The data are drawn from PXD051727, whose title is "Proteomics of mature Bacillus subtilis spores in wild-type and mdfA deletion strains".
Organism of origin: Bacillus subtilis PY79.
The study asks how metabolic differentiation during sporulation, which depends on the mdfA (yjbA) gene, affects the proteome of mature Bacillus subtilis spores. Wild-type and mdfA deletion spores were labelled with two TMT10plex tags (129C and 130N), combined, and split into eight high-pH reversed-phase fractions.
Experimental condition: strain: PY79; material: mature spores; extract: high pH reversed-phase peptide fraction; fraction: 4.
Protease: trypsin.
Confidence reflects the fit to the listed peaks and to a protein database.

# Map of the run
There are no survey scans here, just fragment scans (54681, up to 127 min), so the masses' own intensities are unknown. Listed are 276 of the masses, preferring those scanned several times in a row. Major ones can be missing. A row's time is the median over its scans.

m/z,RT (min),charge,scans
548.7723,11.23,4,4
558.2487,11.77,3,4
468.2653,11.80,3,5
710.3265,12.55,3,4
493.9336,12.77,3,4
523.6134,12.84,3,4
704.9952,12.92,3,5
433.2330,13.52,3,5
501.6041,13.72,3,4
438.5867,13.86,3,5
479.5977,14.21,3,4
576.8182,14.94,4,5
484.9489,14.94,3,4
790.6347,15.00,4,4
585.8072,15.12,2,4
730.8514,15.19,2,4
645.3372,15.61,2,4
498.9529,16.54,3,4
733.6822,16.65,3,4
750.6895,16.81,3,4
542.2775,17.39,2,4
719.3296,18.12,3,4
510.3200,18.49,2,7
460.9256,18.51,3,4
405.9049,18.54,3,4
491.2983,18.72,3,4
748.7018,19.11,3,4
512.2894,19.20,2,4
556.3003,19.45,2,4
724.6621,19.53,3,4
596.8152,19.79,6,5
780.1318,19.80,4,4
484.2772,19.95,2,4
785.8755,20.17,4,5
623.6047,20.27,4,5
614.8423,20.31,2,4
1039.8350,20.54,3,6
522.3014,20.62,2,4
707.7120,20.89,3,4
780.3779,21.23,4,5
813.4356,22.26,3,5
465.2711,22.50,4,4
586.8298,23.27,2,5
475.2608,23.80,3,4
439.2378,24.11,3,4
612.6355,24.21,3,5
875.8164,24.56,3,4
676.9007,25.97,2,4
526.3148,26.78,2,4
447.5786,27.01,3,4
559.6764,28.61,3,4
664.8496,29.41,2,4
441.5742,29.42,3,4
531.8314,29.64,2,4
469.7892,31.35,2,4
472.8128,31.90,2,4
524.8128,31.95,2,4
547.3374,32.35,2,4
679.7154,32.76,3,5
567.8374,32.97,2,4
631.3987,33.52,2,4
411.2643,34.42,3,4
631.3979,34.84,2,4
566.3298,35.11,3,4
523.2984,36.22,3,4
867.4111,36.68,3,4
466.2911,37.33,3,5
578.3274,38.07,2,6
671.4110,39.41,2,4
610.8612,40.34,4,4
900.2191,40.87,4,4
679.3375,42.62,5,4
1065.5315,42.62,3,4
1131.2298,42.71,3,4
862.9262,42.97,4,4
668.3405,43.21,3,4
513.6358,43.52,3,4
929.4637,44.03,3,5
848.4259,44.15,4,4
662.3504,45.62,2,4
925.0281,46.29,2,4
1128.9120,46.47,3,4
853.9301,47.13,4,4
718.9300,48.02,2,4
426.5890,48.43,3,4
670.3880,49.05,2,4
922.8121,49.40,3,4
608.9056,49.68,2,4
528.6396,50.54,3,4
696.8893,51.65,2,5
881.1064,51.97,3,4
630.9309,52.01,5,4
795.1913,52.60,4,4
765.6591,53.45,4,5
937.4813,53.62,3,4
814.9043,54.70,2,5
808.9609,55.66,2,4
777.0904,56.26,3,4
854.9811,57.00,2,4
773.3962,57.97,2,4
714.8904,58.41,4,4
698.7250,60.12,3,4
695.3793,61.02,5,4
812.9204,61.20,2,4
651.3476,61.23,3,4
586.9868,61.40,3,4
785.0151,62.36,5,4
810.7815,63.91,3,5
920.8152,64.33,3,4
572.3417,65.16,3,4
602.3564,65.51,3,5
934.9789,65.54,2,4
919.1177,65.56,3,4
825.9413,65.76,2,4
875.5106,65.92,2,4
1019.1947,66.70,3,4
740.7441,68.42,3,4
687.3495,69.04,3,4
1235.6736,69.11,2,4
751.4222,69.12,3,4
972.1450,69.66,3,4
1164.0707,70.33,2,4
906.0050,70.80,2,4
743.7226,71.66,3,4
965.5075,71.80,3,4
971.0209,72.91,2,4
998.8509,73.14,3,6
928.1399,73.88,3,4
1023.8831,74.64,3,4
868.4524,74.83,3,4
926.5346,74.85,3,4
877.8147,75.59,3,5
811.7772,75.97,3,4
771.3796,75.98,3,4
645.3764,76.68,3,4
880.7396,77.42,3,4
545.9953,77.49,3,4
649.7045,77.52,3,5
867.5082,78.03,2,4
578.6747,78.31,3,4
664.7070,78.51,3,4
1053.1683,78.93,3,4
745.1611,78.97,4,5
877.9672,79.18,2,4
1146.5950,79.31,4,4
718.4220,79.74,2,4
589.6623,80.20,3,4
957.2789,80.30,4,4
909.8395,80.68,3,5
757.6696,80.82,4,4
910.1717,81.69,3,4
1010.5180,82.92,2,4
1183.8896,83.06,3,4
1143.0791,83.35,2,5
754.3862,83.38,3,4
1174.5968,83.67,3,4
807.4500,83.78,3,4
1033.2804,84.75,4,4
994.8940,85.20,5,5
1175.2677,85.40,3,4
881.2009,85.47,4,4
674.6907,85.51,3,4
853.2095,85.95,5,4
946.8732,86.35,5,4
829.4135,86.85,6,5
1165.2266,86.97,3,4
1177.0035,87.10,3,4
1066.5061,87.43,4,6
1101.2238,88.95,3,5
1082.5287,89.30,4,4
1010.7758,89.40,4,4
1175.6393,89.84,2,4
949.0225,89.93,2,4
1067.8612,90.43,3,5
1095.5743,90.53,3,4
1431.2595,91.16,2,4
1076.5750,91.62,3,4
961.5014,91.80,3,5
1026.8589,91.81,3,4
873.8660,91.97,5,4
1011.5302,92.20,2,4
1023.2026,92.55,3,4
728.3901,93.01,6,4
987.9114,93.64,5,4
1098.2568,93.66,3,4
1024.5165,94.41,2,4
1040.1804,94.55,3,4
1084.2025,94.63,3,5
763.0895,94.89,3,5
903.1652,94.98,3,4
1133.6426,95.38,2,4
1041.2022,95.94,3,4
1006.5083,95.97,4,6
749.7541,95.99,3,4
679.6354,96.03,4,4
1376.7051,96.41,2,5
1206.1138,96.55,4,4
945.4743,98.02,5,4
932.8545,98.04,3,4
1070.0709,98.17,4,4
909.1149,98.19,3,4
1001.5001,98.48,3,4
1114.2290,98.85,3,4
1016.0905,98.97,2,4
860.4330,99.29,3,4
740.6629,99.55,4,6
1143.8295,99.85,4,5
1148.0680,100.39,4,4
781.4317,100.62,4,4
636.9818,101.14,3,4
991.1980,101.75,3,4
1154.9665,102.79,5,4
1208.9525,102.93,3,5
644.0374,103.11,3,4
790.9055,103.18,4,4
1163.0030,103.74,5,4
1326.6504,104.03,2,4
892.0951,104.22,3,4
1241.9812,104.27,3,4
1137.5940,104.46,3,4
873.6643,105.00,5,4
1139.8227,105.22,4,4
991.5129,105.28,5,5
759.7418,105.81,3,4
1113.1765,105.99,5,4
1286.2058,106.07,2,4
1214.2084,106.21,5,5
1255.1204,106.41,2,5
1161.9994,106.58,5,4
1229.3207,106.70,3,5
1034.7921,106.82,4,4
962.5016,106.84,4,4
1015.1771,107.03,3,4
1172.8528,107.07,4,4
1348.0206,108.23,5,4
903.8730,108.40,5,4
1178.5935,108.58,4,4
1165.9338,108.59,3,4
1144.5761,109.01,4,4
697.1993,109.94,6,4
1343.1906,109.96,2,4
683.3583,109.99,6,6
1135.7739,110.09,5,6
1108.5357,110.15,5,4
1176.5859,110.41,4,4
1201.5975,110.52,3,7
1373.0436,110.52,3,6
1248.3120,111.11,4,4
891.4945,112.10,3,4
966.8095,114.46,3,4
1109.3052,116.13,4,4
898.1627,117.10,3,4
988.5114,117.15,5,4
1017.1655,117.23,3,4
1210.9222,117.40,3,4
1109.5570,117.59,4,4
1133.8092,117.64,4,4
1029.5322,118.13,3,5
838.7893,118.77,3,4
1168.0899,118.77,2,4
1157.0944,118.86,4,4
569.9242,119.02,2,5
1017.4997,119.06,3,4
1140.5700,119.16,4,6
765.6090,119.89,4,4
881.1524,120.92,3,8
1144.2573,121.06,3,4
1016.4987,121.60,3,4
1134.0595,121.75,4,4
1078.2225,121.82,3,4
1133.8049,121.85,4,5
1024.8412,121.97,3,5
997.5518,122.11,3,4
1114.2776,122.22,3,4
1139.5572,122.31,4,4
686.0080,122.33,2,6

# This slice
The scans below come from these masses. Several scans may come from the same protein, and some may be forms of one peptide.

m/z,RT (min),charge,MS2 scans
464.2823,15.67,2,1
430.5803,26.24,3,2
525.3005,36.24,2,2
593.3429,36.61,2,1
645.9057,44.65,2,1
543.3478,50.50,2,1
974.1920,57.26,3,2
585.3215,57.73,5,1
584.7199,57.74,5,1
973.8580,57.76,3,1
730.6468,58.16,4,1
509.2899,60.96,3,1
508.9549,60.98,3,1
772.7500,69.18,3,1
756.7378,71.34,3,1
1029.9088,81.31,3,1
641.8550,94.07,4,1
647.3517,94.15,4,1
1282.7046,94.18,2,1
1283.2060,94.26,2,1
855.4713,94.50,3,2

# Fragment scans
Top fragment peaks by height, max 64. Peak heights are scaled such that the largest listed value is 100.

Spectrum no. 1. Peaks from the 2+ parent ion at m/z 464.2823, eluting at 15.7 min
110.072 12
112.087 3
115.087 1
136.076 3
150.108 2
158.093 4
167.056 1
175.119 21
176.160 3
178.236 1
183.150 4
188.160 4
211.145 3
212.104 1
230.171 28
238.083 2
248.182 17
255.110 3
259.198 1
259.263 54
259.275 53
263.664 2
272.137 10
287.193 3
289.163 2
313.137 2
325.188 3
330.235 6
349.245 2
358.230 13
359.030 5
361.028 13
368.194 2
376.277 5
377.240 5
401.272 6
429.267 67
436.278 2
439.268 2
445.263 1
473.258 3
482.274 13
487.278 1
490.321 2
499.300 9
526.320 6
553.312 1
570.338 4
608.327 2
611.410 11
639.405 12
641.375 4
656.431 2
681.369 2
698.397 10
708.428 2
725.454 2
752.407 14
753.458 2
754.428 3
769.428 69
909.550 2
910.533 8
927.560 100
Top hit: [TMT6plex]-GAAPINR (confidence 0.99)
From: UDP-N-acetylglucosamine--N-acetylmuramyl-(pentapeptide) pyrophosphoryl-undecaprenol N-acetylglucosamine transferase (murG, P37585)
Identified fragments: 175.119 is y1, 289.163 is y2, 499.300 is y4, 570.338 is y5, 641.375 is y6, 287.193 is b1, 358.230 is b2, 429.267 is b3, 526.320 is b4, 639.405 is b5, 158.093 is y1-NH3, 272.137 is y2-NH3, 482.274 is y4-NH3, 553.312 is y5-NH3, 259.198 is a1, 330.235 is a2, 401.272 is a3, 611.410 is a5, 927.560 is precursor, 325.188 is int PIN, 112.087 is R-NH3 immonium, 230.171 is cleaved tag

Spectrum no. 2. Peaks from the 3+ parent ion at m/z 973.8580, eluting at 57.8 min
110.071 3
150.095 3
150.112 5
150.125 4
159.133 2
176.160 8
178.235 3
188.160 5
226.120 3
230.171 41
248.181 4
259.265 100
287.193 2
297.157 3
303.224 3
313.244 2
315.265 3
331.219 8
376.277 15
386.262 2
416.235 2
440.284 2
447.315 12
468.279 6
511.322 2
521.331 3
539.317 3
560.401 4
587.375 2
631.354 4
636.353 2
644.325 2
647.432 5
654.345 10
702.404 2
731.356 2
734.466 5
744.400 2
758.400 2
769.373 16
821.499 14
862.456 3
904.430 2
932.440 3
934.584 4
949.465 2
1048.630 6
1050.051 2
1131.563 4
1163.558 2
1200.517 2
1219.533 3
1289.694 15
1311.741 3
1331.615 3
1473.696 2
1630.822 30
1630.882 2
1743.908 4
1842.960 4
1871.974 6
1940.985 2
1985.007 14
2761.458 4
Top hit: [TMT6plex]-THADDYK[TMT6plex]PEDLQNISSSIAK[TMT6plex] (confidence 0.99)
From: Protein hit (hit, O07513)
Identified fragments: 376.277 is y1, 447.315 is y2, 560.401 is y3, 647.432 is y4, 734.466 is y5, 821.499 is y6, 934.584 is y7, 1048.630 is y8, 1630.882 is y13, 331.219 is b1, 468.279 is b2, 539.317 is b3, 654.345 is b4, 769.373 is b5, 932.440 is b6, 1289.694 is b7, 758.400 is b9++, 1630.822 is b10, 1743.908 is b11, 1871.974 is b12, 1050.051 is b14++, 636.353 is b7-H2O++, 303.224 is a1, 440.284 is a2, 511.322 is a3, 521.331 is int YK[TMT6plex], 110.071 is H immonium, 230.171 is cleaved tag

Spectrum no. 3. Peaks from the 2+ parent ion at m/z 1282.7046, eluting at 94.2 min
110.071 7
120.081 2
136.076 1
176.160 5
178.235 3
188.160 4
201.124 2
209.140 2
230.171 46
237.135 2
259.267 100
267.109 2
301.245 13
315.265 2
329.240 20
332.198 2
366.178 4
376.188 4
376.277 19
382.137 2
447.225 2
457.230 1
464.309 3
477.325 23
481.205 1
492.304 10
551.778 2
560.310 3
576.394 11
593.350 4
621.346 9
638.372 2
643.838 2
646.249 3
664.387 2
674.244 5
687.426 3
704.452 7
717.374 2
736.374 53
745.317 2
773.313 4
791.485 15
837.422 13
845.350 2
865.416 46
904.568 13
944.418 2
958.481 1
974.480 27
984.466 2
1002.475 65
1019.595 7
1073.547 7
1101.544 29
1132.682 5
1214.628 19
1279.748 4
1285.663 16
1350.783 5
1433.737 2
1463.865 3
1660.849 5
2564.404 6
Top hit: [TMT6plex]-VYEDEHVLAFLDISQVTK[TMT6plex] (confidence 0.99)
From: Protein hit (hit, O07513)
Identified fragments: 376.277 is y1, 477.325 is y2, 576.394 is y3, 704.452 is y4, 791.485 is y5, 904.568 is y6, 1019.595 is y7, 1132.682 is y8, 1279.748 is y9, 1350.783 is y10, 1463.865 is y11, 329.240 is b1, 492.304 is b2, 621.346 is b3, 736.374 is b4, 865.416 is b5, 1002.475 is b6, 1101.544 is b7, 1214.628 is b8, 1285.663 is b9, 1660.849 is b12, 687.426 is y4-NH3, 984.466 is b6-H2O, 301.245 is a1, 464.309 is a2, 593.350 is a3, 837.422 is a5, 974.480 is a6, 1073.547 is a7, 2564.404 is precursor, 201.124 is int IS, 209.140 is int HV-CO, 237.135 is int HV, 267.109 is int EH, 332.198 is int LAF, 366.178 is int EHV, 376.188 is int FLD, 382.137 is int DEH, 447.225 is int AFLD, 481.205 is int DEHV, 110.071 is H immonium, 120.081 is F immonium, 136.076 is Y immonium, 230.171 is cleaved tag

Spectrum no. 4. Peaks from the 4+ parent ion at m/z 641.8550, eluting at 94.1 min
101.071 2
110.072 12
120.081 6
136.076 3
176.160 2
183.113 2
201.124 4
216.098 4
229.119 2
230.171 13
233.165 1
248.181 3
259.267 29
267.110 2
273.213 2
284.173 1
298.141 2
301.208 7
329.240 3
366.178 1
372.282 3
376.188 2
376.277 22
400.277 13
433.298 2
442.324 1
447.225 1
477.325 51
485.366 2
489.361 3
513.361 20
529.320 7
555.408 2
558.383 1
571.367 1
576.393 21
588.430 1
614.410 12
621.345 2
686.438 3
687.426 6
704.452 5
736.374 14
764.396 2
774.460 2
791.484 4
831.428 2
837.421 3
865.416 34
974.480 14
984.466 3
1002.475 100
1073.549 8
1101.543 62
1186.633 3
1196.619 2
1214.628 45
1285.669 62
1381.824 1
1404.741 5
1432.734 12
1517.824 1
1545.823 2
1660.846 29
Same neutral mass as scan 3, in a different charge state and at about the same time. Recurring here: scan 3's b8, b9, b12, y1, y2, y3, y4 and y5.
Top hit: [TMT6plex]-VYEDEHVLAFLDISQVTK[TMT6plex] (confidence 0.99)
From: Protein hit (hit, O07513)
Identified fragments: 376.277 is y1, 477.325 is y2, 576.393 is y3, 704.452 is y4, 791.484 is y5, 329.240 is b1, 621.345 is b3, 736.374 is b4, 865.416 is b5, 1002.475 is b6, 1101.543 is b7, 1214.628 is b8, 1285.669 is b9, 1432.734 is b10, 1545.823 is b11, 1660.846 is b12, 558.383 is y3-H2O, 686.438 is y4-H2O, 687.426 is y4-NH3, 774.460 is y5-NH3, 984.466 is b6-H2O, 1196.619 is b8-H2O, 837.421 is a5, 974.480 is a6, 1073.549 is a7, 1186.633 is a8, 1404.741 is a10, 1517.824 is a11, 183.113 is int IS-H2O, 201.124 is int IS, 216.098 is int SQ, 229.119 is int LD, 267.110 is int EH, 366.178 is int EHV, 376.188 is int FLD, 447.225 is int AFLD, 101.071 is Q immonium, 110.072 is H immonium, 120.081 is F immonium, 136.076 is Y immonium, 230.171 is cleaved tag

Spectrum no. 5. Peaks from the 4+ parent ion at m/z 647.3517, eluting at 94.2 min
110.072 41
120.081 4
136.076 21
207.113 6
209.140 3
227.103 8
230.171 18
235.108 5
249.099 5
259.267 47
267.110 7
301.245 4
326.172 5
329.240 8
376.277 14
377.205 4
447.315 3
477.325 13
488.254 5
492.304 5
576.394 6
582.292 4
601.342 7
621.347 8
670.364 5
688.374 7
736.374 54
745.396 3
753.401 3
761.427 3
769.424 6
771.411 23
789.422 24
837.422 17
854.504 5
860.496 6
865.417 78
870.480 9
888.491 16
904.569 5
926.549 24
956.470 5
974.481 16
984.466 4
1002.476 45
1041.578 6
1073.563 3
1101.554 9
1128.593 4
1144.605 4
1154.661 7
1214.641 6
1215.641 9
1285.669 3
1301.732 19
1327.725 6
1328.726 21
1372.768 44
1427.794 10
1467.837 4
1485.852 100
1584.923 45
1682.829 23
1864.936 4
Against scan 3, the neutral mass is about 21.98 Da heavier. The peaks in common include scan 3's b6, b7, b8, b9, y1, y2, y3 and y6. Shifted by that mass: scan 3's b12 to 1682.829, y7 to 1041.578, y8 to 1154.661, y9 to 1301.732, y10 to 1372.768.
Top hit: [TMT6plex]-VYEDEHVLAFLDISQVTK[TMT6plex] plus a sodium ion in place of a proton (+21.982 Da), site not determined (confidence 0.90)
From: Protein hit (hit, O07513)
Identified fragments: 376.277 is y1, 477.325 is y2, 576.394 is y3, 904.569 is y6, 1041.578 is y7, 1154.661 is y8, 1301.732 is y9, 1372.768 is y10, 1485.852 is y11, 1584.923 is y12, 329.240 is b1, 492.304 is b2, 621.347 is b3, 736.374 is b4, 865.417 is b5, 1002.476 is b6, 1101.554 is b7, 1214.641 is b8, 1285.669 is b9, 1682.829 is b12, 1467.837 is y11-H2O, 984.466 is b6-H2O, 1864.936 is b14-H2O, 301.245 is a1, 837.422 is a5, 974.481 is a6, 249.099 is int EH-H2O, 267.110 is int EH, 110.072 is H immonium, 120.081 is F immonium, 136.076 is Y immonium, 230.171 is cleaved tag, 1215.641 is b8 isotope

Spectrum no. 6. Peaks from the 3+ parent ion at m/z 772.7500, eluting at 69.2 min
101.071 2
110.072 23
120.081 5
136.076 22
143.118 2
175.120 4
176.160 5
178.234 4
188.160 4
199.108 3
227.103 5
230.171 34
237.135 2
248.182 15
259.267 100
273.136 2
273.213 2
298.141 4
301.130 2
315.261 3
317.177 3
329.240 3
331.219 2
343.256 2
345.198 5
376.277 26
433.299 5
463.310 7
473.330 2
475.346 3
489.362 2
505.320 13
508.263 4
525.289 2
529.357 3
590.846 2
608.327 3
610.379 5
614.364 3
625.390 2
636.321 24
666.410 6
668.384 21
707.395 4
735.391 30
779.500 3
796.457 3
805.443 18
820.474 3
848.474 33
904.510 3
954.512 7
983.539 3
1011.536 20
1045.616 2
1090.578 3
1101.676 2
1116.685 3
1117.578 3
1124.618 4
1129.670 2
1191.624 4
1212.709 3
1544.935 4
Top hit: [TMT6plex]-DYQVLYITGEVHYEK[TMT6plex] picked at isotope +1 (confidence 0.99)
From: UDP-N-acetylglucosamine--N-acetylmuramyl-(pentapeptide) pyrophosphoryl-undecaprenol N-acetylglucosamine transferase (murG, P37585)
Identified fragments: 376.277 is y1, 505.320 is y2, 668.384 is y3, 805.443 is y4, 904.510 is y5, 1090.578 is y7, 1191.624 is y8, 345.198 is b1, 508.263 is b2, 636.321 is b3, 735.391 is b4, 848.474 is b5, 1011.536 is b6, 1124.618 is b7, 608.327 is a3, 707.395 is a4, 820.474 is a5, 983.539 is a6, 237.135 is int VH, 273.136 is int HY-CO, 301.130 is int HY, 101.071 is Q immonium, 110.072 is H immonium, 136.076 is Y immonium, 230.171 is cleaved tag

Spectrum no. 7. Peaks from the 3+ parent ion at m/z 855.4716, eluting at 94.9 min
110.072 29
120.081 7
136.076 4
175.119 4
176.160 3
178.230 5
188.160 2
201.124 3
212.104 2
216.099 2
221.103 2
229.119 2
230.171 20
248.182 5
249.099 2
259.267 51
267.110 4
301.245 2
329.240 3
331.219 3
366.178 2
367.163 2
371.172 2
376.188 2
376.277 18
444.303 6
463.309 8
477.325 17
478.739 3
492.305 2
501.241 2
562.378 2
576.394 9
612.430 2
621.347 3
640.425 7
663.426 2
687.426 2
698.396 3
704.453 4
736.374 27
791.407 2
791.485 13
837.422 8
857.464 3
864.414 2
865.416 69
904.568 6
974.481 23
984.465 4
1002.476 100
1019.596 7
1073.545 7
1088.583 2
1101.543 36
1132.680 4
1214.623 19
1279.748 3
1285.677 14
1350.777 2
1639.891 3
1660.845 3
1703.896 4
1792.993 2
Same neutral mass as scan 3, in a different charge state. The peaks in common include scan 3's y3, y4, y5, y6, y7, y8, y9 and y10.
Top hit: [TMT6plex]-VYEDEHVLAFLDISQVTK[TMT6plex] (confidence 0.99)
From: Protein hit (hit, O07513)
Identified fragments: 376.277 is y1, 477.325 is y2, 576.394 is y3, 704.453 is y4, 791.485 is y5, 904.568 is y6, 1019.596 is y7, 1132.680 is y8, 1279.748 is y9, 1350.777 is y10, 329.240 is b1, 492.305 is b2, 621.347 is b3, 736.374 is b4, 865.416 is b5, 1002.476 is b6, 1101.543 is b7, 1214.623 is b8, 1285.677 is b9, 1660.845 is b12, 687.426 is y4-NH3, 984.465 is b6-H2O, 301.245 is a1, 837.422 is a5, 974.481 is a6, 1073.545 is a7, 201.124 is int IS, 216.099 is int SQ, 229.119 is int LD, 249.099 is int EH-H2O, 267.110 is int EH, 366.178 is int EHV, 376.188 is int FLD, 110.072 is H immonium, 120.081 is F immonium, 136.076 is Y immonium, 230.171 is cleaved tag

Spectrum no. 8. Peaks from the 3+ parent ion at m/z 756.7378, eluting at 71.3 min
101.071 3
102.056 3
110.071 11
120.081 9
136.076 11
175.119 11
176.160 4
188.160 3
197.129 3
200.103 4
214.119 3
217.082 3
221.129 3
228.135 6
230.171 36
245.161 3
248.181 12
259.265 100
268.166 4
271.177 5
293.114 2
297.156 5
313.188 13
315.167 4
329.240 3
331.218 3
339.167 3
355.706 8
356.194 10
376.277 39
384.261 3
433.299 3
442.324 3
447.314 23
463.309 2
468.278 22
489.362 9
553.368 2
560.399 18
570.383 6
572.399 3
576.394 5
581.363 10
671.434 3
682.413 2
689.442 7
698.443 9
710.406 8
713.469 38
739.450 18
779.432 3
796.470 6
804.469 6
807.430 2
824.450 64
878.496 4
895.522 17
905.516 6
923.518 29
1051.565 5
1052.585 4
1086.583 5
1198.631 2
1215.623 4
Top hit: [TMT6plex]-THIENVYEFTDELAK[TMT6plex] picked at isotope +1 (confidence 0.99)
From: Protein hit (hit, O07513)
Identified fragments: 376.277 is y1, 447.314 is y2, 560.399 is y3, 689.442 is y4, 804.469 is y5, 905.516 is y6, 1052.585 is y7, 331.218 is b1, 468.278 is b2, 581.363 is b3, 710.406 is b4, 355.706 is b4++, 824.450 is b5, 923.518 is b6, 1086.583 is b7, 1215.623 is b8, 671.434 is y4-H2O, 807.430 is b5-NH3, 553.368 is a3, 682.413 is a4, 895.522 is a6, 214.119 is int NV, 217.082 is int TD, 293.114 is int YE, 102.056 is E immonium, 110.071 is H immonium, 120.081 is F immonium, 136.076 is Y immonium, 230.171 is cleaved tag

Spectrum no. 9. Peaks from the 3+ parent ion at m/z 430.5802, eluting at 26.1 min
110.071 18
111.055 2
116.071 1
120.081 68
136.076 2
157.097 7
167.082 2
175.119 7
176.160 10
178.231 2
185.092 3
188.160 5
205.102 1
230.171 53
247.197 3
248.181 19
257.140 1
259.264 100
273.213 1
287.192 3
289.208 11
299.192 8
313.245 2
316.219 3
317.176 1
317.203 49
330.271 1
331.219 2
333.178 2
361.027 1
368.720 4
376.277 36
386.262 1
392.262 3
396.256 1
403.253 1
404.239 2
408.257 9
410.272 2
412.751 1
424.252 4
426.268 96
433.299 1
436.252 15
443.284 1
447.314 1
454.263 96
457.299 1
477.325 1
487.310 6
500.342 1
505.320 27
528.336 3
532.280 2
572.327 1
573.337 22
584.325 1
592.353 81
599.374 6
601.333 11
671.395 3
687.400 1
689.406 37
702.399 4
Top hit: [TMT6plex]-SHFPSEK[TMT6plex] (confidence 0.99)
From: UDP-N-acetylglucosamine--N-acetylmuramyl-(pentapeptide) pyrophosphoryl-undecaprenol N-acetylglucosamine transferase (murG, P37585)
Identified fragments: 376.277 is y1, 505.320 is y2, 592.353 is y3, 689.406 is y4, 317.203 is b1, 454.263 is b2, 601.333 is b3, 487.310 is y2-H2O, 671.395 is y4-H2O, 436.252 is b2-H2O, 289.208 is a1, 426.268 is a2, 573.337 is a3, 157.097 is int PS-CO, 167.082 is int PS-H2O, 185.092 is int PS, 110.071 is H immonium, 120.081 is F immonium, 230.171 is cleaved tag

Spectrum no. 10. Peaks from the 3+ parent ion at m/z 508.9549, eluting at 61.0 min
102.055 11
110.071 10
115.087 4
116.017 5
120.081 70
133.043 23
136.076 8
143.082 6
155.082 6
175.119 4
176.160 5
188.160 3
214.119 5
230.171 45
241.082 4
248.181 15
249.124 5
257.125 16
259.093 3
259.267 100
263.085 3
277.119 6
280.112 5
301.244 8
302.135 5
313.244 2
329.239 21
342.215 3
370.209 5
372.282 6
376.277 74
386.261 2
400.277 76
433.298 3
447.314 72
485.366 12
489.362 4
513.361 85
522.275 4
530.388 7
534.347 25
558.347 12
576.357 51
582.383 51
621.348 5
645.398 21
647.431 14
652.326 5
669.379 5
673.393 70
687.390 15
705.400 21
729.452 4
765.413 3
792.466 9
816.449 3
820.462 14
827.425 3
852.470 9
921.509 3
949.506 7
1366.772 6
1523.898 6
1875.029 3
Top hit: [TMT6plex]-VAIC[Carbamidomethyl]FEEAK[TMT6plex] (confidence 0.99)
From: UDP-N-acetylglucosamine--N-acetylmuramyl-(pentapeptide) pyrophosphoryl-undecaprenol N-acetylglucosamine transferase (murG, P37585)
Identified fragments: 376.277 is y1, 447.314 is y2, 576.357 is y3, 705.400 is y4, 852.470 is y5, 329.239 is b1, 400.277 is b2, 513.361 is b3, 673.393 is b4, 820.462 is b5, 949.506 is b6, 558.347 is y3-H2O, 687.390 is y4-H2O, 301.244 is a1, 372.282 is a2, 485.366 is a3, 645.398 is a4, 792.466 is a5, 921.509 is a6, 241.082 is int EE-H2O, 249.124 is int FE-CO, 259.093 is int EE, 277.119 is int FE, 102.055 is E immonium, 120.081 is F immonium, 133.043 is C(cam) immonium, 230.171 is cleaved tag

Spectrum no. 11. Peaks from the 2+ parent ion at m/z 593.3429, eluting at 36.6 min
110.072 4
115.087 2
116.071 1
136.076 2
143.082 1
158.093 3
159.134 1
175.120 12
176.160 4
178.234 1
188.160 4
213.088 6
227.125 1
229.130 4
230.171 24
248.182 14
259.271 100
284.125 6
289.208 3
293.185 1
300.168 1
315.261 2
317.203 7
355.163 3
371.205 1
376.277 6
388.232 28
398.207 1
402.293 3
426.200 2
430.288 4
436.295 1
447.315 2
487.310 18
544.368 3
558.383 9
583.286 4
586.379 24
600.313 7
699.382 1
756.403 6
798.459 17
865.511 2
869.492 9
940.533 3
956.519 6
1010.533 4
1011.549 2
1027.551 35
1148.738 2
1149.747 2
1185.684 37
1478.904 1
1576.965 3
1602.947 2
Top hit: [TMT6plex]-SLGVPDAAAR (confidence 0.99)
From: UDP-N-acetylglucosamine--N-acetylmuramyl-(pentapeptide) pyrophosphoryl-undecaprenol N-acetylglucosamine transferase (murG, P37585)
Identified fragments: 175.120 is y1, 388.232 is y4, 600.313 is y6, 699.382 is y7, 756.403 is y8, 317.203 is b1, 430.288 is b2, 487.310 is b3, 586.379 is b4, 798.459 is b6, 869.492 is b7, 940.533 is b8, 158.093 is y1-NH3, 229.130 is y2-NH3, 300.168 is y3-NH3, 371.205 is y4-NH3, 583.286 is y6-NH3, 289.208 is a1, 402.293 is a2, 558.383 is a4, 1185.684 is precursor, 284.125 is int PDA, 355.163 is int PDAA, 426.200 is int PDAAA, 230.171 is cleaved tag

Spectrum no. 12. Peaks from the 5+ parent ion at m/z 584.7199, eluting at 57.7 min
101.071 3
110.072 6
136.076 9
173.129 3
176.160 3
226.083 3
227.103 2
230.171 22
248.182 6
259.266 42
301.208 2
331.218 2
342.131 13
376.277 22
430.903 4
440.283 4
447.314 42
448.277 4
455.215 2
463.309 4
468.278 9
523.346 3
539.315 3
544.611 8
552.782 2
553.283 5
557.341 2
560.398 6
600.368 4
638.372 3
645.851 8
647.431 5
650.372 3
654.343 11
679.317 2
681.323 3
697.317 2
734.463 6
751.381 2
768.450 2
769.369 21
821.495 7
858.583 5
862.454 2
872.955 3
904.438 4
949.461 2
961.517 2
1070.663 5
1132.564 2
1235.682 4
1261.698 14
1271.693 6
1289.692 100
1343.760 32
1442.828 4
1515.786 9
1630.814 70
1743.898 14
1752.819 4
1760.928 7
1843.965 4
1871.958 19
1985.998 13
The same neutral mass as scan 2, at another charge and at about the same time. The peaks in common include that scan's b11, b12, y1, y2, y3, y4, y5 and y6.
Top hit: [TMT6plex]-THADDYK[TMT6plex]PEDLQNISSSIAK[TMT6plex] (confidence 0.99)
From: Protein hit (hit, O07513)
Identified fragments: 376.277 is y1, 447.314 is y2, 560.398 is y3, 647.431 is y4, 734.463 is y5, 821.495 is y6, 331.218 is b1, 468.278 is b2, 539.315 is b3, 654.343 is b4, 769.369 is b5, 1289.692 is b7, 1515.786 is b9, 1630.814 is b10, 1743.898 is b11, 1871.958 is b12, 1985.998 is b13, 1271.693 is b7-H2O, 440.283 is a2, 1261.698 is a7, 1843.965 is a12, 227.103 is int PE, 342.131 is int PED, 455.215 is int PEDL, 697.317 is int PEDLQN, 751.381 is int DDYK[TMT6plex], 101.071 is Q immonium, 110.072 is H immonium, 136.076 is Y immonium, 230.171 is cleaved tag

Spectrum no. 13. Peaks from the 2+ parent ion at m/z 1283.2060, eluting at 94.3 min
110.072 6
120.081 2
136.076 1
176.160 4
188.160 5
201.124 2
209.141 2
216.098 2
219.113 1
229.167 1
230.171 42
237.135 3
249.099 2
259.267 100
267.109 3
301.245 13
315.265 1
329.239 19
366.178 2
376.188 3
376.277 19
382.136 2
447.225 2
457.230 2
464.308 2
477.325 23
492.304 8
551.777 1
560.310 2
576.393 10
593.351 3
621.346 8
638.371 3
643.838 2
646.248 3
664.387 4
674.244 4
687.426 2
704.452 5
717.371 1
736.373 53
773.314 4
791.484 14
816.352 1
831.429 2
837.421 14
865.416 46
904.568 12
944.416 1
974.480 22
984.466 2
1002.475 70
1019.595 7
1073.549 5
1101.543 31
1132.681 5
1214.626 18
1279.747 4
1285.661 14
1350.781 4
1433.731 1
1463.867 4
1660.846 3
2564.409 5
Top hit: [TMT6plex]-VYEDEHVLAFLDISQVTK[TMT6plex] picked at isotope +1 (confidence 0.99)
From: Protein hit (hit, O07513)
Identified fragments: 376.277 is y1, 477.325 is y2, 576.393 is y3, 704.452 is y4, 791.484 is y5, 904.568 is y6, 1019.595 is y7, 1132.681 is y8, 1279.747 is y9, 1350.781 is y10, 1463.867 is y11, 329.239 is b1, 492.304 is b2, 621.346 is b3, 736.373 is b4, 865.416 is b5, 1002.475 is b6, 1101.543 is b7, 1214.626 is b8, 1285.661 is b9, 1660.846 is b12, 687.426 is y4-NH3, 984.466 is b6-H2O, 301.245 is a1, 464.308 is a2, 593.351 is a3, 837.421 is a5, 974.480 is a6, 1073.549 is a7, 2564.409 is precursor, 201.124 is int IS, 209.141 is int HV-CO, 216.098 is int SQ, 219.113 is int AF, 237.135 is int HV, 249.099 is int EH-H2O, 267.109 is int EH, 366.178 is int EHV, 376.188 is int FLD, 382.136 is int DEH, 447.225 is int AFLD, 110.072 is H immonium, 120.081 is F immonium, 136.076 is Y immonium, 230.171 is cleaved tag

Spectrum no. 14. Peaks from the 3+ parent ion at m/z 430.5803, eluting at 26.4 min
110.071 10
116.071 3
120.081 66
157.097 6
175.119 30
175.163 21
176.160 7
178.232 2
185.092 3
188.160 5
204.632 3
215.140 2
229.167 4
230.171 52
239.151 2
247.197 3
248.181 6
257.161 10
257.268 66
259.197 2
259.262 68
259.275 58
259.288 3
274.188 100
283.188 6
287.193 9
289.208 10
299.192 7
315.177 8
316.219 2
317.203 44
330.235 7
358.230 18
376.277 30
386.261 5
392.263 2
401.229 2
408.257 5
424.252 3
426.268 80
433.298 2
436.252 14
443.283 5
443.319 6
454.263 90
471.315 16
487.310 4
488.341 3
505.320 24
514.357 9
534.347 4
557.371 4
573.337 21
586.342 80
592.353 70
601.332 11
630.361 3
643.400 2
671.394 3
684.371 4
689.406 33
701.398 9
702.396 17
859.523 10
The same precursor as scan 9 and at about the same time. The peaks in common include that scan's b1, b2, b3, y1, y2, y3 and y4.
Top hit: [TMT6plex]-SHFPSEK[TMT6plex] (confidence 0.99)
From: UDP-N-acetylglucosamine--N-acetylmuramyl-(pentapeptide) pyrophosphoryl-undecaprenol N-acetylglucosamine transferase (murG, P37585)
Identified fragments: 376.277 is y1, 505.320 is y2, 592.353 is y3, 689.406 is y4, 317.203 is b1, 454.263 is b2, 601.332 is b3, 487.310 is y2-H2O, 671.394 is y4-H2O, 436.252 is b2-H2O, 289.208 is a1, 426.268 is a2, 573.337 is a3, 157.097 is int PS-CO, 185.092 is int PS, 110.071 is H immonium, 120.081 is F immonium, 230.171 is cleaved tag

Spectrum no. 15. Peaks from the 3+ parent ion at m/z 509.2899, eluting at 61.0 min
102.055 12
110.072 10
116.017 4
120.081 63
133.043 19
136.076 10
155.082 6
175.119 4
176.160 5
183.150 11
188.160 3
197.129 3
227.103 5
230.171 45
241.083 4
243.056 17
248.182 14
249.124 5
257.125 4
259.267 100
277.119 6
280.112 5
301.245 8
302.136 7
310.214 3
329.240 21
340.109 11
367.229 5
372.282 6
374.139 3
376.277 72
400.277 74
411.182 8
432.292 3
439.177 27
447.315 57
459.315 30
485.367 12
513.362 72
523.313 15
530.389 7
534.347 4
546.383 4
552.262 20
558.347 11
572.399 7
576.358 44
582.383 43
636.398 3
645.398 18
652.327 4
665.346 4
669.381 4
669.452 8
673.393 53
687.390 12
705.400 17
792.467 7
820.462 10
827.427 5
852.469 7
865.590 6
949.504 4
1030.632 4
Top hit: [TMT6plex]-VAIC[Carbamidomethyl]FEEAK[TMT6plex] picked at isotope +1 (confidence 0.99)
From: UDP-N-acetylglucosamine--N-acetylmuramyl-(pentapeptide) pyrophosphoryl-undecaprenol N-acetylglucosamine transferase (murG, P37585)
Identified fragments: 376.277 is y1, 447.315 is y2, 576.358 is y3, 705.400 is y4, 852.469 is y5, 329.240 is b1, 400.277 is b2, 513.362 is b3, 673.393 is b4, 820.462 is b5, 949.504 is b6, 558.347 is y3-H2O, 687.390 is y4-H2O, 301.245 is a1, 372.282 is a2, 485.367 is a3, 645.398 is a4, 792.467 is a5, 249.124 is int FE-CO, 277.119 is int FE, 102.055 is E immonium, 120.081 is F immonium, 133.043 is C(cam) immonium, 230.171 is cleaved tag

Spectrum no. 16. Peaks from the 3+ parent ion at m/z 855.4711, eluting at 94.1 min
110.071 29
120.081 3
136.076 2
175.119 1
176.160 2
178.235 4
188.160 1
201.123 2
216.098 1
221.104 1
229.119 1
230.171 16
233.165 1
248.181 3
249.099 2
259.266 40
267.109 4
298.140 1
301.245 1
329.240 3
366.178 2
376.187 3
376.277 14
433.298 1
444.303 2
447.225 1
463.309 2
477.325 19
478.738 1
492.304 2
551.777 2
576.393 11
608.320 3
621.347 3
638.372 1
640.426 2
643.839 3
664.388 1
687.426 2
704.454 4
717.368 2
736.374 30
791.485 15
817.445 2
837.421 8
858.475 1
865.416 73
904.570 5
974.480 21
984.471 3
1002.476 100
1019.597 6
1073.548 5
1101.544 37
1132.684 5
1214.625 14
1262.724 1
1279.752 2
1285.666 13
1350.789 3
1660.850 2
Same neutral mass as scan 4, at another charge and at about the same time. Shared peaks include that scan's b8, b9, b12, y1, y2, y3, y4 and y5.
Top hit: [TMT6plex]-VYEDEHVLAFLDISQVTK[TMT6plex] (confidence 0.99)
From: Protein hit (hit, O07513)
Identified fragments: 376.277 is y1, 477.325 is y2, 576.393 is y3, 704.454 is y4, 791.485 is y5, 904.570 is y6, 1019.597 is y7, 1132.684 is y8, 1279.752 is y9, 1350.789 is y10, 329.240 is b1, 492.304 is b2, 621.347 is b3, 736.374 is b4, 865.416 is b5, 1002.476 is b6, 1101.544 is b7, 1214.625 is b8, 1285.666 is b9, 1660.850 is b12, 687.426 is y4-NH3, 1262.724 is y9-NH3, 984.471 is b6-H2O, 301.245 is a1, 837.421 is a5, 974.480 is a6, 1073.548 is a7, 201.123 is int IS, 216.098 is int SQ, 229.119 is int LD, 249.099 is int EH-H2O, 267.109 is int EH, 366.178 is int EHV, 376.187 is int FLD, 447.225 is int AFLD, 110.071 is H immonium, 120.081 is F immonium, 136.076 is Y immonium, 230.171 is cleaved tag

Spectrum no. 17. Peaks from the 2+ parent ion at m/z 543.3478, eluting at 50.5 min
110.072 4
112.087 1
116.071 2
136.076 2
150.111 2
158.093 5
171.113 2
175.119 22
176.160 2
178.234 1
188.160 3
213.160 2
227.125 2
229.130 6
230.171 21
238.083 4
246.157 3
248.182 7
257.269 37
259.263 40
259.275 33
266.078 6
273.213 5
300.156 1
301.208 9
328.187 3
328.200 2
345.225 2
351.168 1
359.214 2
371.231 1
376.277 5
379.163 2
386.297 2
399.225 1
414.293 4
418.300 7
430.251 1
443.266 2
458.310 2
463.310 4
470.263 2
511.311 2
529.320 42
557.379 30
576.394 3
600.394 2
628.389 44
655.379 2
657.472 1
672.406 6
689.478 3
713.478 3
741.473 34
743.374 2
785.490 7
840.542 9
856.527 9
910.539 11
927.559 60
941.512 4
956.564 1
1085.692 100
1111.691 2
Top hit: [TMT6plex]-AIDVIVAR (confidence 0.99)
From: UDP-N-acetylglucosamine--N-acetylmuramyl-(pentapeptide) pyrophosphoryl-undecaprenol N-acetylglucosamine transferase (murG, P37585)
Identified fragments: 175.119 is y1, 246.157 is y2, 345.225 is y3, 458.310 is y4, 557.379 is y5, 672.406 is y6, 785.490 is y7, 301.208 is b1, 414.293 is b2, 529.320 is b3, 628.389 is b4, 741.473 is b5, 840.542 is b6, 158.093 is y1-NH3, 229.130 is y2-NH3, 328.200 is y3-NH3, 655.379 is y6-NH3, 511.311 is b3-H2O, 273.213 is a1, 386.297 is a2, 600.394 is a4, 713.478 is a5, 1085.692 is precursor, 328.187 is int IDV, 112.087 is R-NH3 immonium, 230.171 is cleaved tag

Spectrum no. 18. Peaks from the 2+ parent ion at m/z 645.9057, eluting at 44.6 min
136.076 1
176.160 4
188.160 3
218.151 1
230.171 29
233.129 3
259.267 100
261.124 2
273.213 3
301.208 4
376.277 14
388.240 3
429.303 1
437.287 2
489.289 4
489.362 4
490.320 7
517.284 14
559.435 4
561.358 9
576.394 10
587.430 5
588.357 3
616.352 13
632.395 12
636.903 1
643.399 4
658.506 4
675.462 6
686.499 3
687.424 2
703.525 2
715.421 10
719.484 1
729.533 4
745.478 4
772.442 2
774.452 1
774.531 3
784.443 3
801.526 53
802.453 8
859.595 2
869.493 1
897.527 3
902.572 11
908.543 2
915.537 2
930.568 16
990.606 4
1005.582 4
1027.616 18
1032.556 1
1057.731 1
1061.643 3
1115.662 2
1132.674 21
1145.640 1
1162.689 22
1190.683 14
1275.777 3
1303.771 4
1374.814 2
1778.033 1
Top hit: [TMT6plex]-ASEVVSIK[TMT6plex] (confidence 0.99)
From: UDP-N-acetylglucosamine--N-acetylmuramyl-(pentapeptide) pyrophosphoryl-undecaprenol N-acetylglucosamine transferase (murG, P37585)
Identified fragments: 376.277 is y1, 489.362 is y2, 576.394 is y3, 675.462 is y4, 774.531 is y5, 990.606 is y7, 301.208 is b1, 388.240 is b2, 517.284 is b3, 616.352 is b4, 715.421 is b5, 802.453 is b6, 915.537 is b7, 784.443 is b6-H2O, 897.527 is b7-H2O, 273.213 is a1, 489.289 is a3, 588.357 is a4, 687.424 is a5, 636.903 is precursor-H2O++, 230.171 is cleaved tag
Likely also present: [TMT6plex]-K[TMT6plex]VDEPYLAANK[TMT6plex] (3+), giving 490.320 is y2, 561.358 is y3, 632.395 is y4, 686.499 is b2, 745.478 is y5, 801.526 is b3, 908.543 is y6, 930.568 is b4, 1027.616 is b5, 1190.683 is b6, 1303.771 is b7, 1374.814 is b8

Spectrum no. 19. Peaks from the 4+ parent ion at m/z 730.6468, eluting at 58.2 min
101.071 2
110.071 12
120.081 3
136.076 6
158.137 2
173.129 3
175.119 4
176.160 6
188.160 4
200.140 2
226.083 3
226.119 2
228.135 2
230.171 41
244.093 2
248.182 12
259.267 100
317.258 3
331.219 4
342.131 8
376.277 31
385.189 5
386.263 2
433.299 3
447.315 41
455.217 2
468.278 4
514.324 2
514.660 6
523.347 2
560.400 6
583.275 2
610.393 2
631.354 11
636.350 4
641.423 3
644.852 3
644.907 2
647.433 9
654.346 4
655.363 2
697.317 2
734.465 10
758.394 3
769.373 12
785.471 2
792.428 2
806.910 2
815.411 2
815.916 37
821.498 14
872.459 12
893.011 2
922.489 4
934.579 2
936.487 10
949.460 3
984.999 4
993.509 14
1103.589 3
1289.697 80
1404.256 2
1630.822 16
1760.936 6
Same neutral mass as scan 12, at another charge and at about the same time. Recurring here: scan 12's b7, b10, y1, y2, y3, y4, y5 and y6.
Top hit: [TMT6plex]-THADDYK[TMT6plex]PEDLQNISSSIAK[TMT6plex] (confidence 0.99)
From: Protein hit (hit, O07513)
Identified fragments: 376.277 is y1, 447.315 is y2, 560.400 is y3, 647.433 is y4, 734.465 is y5, 821.498 is y6, 934.579 is y7, 331.219 is b1, 468.278 is b2, 654.346 is b4, 769.373 is b5, 385.189 is b5++, 1289.697 is b7, 758.394 is b9++, 1630.822 is b10, 815.916 is b10++, 872.459 is b11++, 936.487 is b12++, 993.509 is b13++, 636.350 is b7-H2O++, 806.910 is b10-H2O++, 984.999 is b13-NH3++, 200.140 is int NI-CO, 228.135 is int NI, 342.131 is int PED, 455.217 is int PEDL, 583.275 is int PEDLQ, 697.317 is int PEDLQN, 101.071 is Q immonium, 110.071 is H immonium, 136.076 is Y immonium, 230.171 is cleaved tag

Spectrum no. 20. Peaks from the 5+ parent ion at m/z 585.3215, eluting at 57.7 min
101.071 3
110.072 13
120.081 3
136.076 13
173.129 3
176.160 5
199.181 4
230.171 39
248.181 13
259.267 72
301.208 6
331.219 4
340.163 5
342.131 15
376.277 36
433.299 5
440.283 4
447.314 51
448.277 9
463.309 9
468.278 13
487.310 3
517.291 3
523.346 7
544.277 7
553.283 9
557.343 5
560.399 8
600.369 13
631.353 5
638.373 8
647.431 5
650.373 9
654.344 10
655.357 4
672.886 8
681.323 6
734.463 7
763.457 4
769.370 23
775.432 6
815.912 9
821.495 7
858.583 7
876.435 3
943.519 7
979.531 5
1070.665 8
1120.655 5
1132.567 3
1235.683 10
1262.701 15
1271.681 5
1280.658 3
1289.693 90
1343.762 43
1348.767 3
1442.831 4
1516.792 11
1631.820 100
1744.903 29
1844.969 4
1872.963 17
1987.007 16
Top hit: [TMT6plex]-THADDYK[TMT6plex]PEDLQNISSSIAK[TMT6plex] picked at isotope +3 (confidence 0.95)
From: Protein hit (hit, O07513)
Identified fragments: 376.277 is y1, 447.314 is y2, 560.399 is y3, 647.431 is y4, 734.463 is y5, 821.495 is y6, 331.219 is b1, 468.278 is b2, 654.344 is b4, 769.370 is b5, 1289.693 is b7, 815.912 is b10++, 544.277 is b10+++, 1271.681 is b7-H2O, 440.283 is a2, 342.131 is int PED, 101.071 is Q immonium, 110.072 is H immonium, 136.076 is Y immonium, 230.171 is cleaved tag

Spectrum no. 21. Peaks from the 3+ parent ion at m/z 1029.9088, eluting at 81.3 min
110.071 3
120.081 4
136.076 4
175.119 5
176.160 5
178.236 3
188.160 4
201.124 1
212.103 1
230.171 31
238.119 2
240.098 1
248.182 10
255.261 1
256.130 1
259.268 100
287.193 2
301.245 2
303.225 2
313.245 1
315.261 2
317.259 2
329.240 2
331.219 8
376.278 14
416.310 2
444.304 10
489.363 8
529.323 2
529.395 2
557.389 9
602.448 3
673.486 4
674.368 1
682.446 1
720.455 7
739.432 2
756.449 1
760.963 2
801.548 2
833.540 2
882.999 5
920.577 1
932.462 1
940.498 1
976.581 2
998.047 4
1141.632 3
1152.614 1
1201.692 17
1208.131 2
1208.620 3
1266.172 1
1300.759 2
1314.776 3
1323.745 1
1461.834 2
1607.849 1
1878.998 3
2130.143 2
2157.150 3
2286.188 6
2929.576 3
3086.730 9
Top hit: [TMT6plex]-TLIYLSNK[TMT6plex]EEDTEYEQAILK[TMT6plex] (confidence 0.99)
From: Penicillin-binding protein 4* (pbpE, P32959)
Identified fragments: 376.278 is y1, 489.363 is y2, 602.448 is y3, 673.486 is y4, 801.548 is y5, 1323.745 is y9, 1266.172 is y17++, 331.219 is b1, 444.304 is b2, 557.389 is b3, 720.455 is b4, 833.540 is b5, 920.577 is b6, 760.963 is b9++, 882.999 is b11++, 998.047 is b13++, 1208.131 is b16++, 303.225 is a1, 416.310 is a2, 529.395 is a3, 136.076 is Y immonium, 230.171 is cleaved tag

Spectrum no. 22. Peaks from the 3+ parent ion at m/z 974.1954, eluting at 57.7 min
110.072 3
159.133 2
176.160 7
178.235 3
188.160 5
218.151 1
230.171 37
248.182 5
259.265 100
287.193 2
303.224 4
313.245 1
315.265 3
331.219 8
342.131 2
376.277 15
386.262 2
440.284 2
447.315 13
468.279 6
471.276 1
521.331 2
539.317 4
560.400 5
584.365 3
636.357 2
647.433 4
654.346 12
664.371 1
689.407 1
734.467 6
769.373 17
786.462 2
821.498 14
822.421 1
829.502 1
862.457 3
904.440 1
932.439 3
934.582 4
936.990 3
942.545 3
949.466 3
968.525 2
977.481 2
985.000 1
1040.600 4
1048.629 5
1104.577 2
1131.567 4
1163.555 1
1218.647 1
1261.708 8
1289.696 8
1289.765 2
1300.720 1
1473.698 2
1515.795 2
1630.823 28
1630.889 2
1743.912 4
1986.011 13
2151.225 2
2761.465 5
Top hit: [TMT6plex]-THADDYK[TMT6plex]PEDLQNISSSIAK[TMT6plex] picked at isotope +1 (confidence 0.99)
From: Protein hit (hit, O07513)
Identified fragments: 376.277 is y1, 447.315 is y2, 560.400 is y3, 647.433 is y4, 734.467 is y5, 821.498 is y6, 934.582 is y7, 1048.629 is y8, 1289.765 is y10, 1630.889 is y13, 2151.225 is y15, 331.219 is b1, 468.279 is b2, 539.317 is b3, 654.346 is b4, 769.373 is b5, 932.439 is b6, 1289.696 is b7, 1515.795 is b9, 1630.823 is b10, 1743.912 is b11, 1986.011 is b13, 985.000 is b13-NH3++, 303.224 is a1, 440.284 is a2, 904.440 is a6, 1261.708 is a7, 342.131 is int PED, 521.331 is int YK[TMT6plex], 584.365 is int K[TMT6plex]PE, 636.357 is int DYK[TMT6plex], 110.072 is H immonium, 230.171 is cleaved tag

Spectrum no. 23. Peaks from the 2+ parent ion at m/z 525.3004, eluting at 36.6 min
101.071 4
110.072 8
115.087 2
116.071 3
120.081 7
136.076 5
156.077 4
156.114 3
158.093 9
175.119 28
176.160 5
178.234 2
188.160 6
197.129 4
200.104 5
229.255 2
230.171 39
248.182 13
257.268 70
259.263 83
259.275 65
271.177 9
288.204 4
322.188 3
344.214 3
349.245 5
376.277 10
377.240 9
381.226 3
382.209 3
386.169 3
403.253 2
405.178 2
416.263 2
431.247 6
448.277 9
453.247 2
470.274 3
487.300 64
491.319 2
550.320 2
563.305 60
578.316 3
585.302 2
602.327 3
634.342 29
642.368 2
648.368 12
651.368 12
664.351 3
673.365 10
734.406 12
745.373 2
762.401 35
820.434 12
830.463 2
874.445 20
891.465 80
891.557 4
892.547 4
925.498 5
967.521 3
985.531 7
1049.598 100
Top hit: [TMT6plex]-FADAQIR (confidence 0.99)
From: Probable metallo-hydrolase YybB (yybB, P37502)
Identified fragments: 175.119 is y1, 288.204 is y2, 416.263 is y3, 487.300 is y4, 602.327 is y5, 673.365 is y6, 377.240 is b1, 448.277 is b2, 563.305 is b3, 634.342 is b4, 762.401 is b5, 158.093 is y1-NH3, 271.177 is y2-NH3, 470.274 is y4-NH3, 585.302 is y5-NH3, 745.373 is b5-NH3, 349.245 is a1, 734.406 is a5, 1049.598 is precursor, 386.169 is int ADAQ, 101.071 is Q immonium, 120.081 is F immonium, 230.171 is cleaved tag

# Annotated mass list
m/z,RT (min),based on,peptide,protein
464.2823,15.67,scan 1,[TMT6plex]-GAAPINR,murG
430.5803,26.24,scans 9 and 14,[TMT6plex]-SHFPSEK[TMT6plex],murG
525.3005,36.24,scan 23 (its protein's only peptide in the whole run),[TMT6plex]-FADAQIR,yybB (rests on one peptide)
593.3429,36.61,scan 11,[TMT6plex]-SLGVPDAAAR,murG
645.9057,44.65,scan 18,[TMT6plex]-ASEVVSIK[TMT6plex],murG
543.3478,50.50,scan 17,[TMT6plex]-AIDVIVAR,murG
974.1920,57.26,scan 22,[TMT6plex]-THADDYK[TMT6plex]PEDLQNISSSIAK[TMT6plex] picked at isotope +1,hit
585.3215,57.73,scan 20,[TMT6plex]-THADDYK[TMT6plex]PEDLQNISSSIAK[TMT6plex] picked at isotope +3,hit
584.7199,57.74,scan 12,[TMT6plex]-THADDYK[TMT6plex]PEDLQNISSSIAK[TMT6plex],hit
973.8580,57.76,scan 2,[TMT6plex]-THADDYK[TMT6plex]PEDLQNISSSIAK[TMT6plex],hit
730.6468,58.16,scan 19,[TMT6plex]-THADDYK[TMT6plex]PEDLQNISSSIAK[TMT6plex],hit
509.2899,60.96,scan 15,[TMT6plex]-VAIC[Carbamidomethyl]FEEAK[TMT6plex] picked at isotope +1,murG
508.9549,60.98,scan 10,[TMT6plex]-VAIC[Carbamidomethyl]FEEAK[TMT6plex],murG
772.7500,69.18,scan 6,[TMT6plex]-DYQVLYITGEVHYEK[TMT6plex] picked at isotope +1,murG
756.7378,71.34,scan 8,[TMT6plex]-THIENVYEFTDELAK[TMT6plex] picked at isotope +1,hit
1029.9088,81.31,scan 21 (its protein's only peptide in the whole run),[TMT6plex]-TLIYLSNK[TMT6plex]EEDTEYEQAILK[TMT6plex],pbpE (rests on one peptide)
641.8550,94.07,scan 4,[TMT6plex]-VYEDEHVLAFLDISQVTK[TMT6plex],hit
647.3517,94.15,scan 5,"[TMT6plex]-VYEDEHVLAFLDISQVTK[TMT6plex] plus a sodium ion in place of a proton (+21.982 Da), site not determined",hit
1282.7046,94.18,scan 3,[TMT6plex]-VYEDEHVLAFLDISQVTK[TMT6plex],hit
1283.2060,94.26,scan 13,[TMT6plex]-VYEDEHVLAFLDISQVTK[TMT6plex] picked at isotope +1,hit
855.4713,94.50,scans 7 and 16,[TMT6plex]-VYEDEHVLAFLDISQVTK[TMT6plex],hit

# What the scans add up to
- Scans 1, 6, 9, 10, 11, 14, 15, 17 and 18: 7 peptides of UDP-N-acetylglucosamine--N-acetylmuramyl-(pentapeptide) pyrophosphoryl-undecaprenol N-acetylglucosamine transferase (murG, P37585). These scans cover residues 141-156, 165-172, 197-203, 216-230, 259-266 and 344-353 of its 363 residues.
- Scans 2, 3, 4, 5, 7, 8, 12, 13, 16, 19, 20 and 22: 3 peptides of Protein hit (hit, O07513). These scans cover residues 22-39, 48-62 and 121-140 of its 145 residues.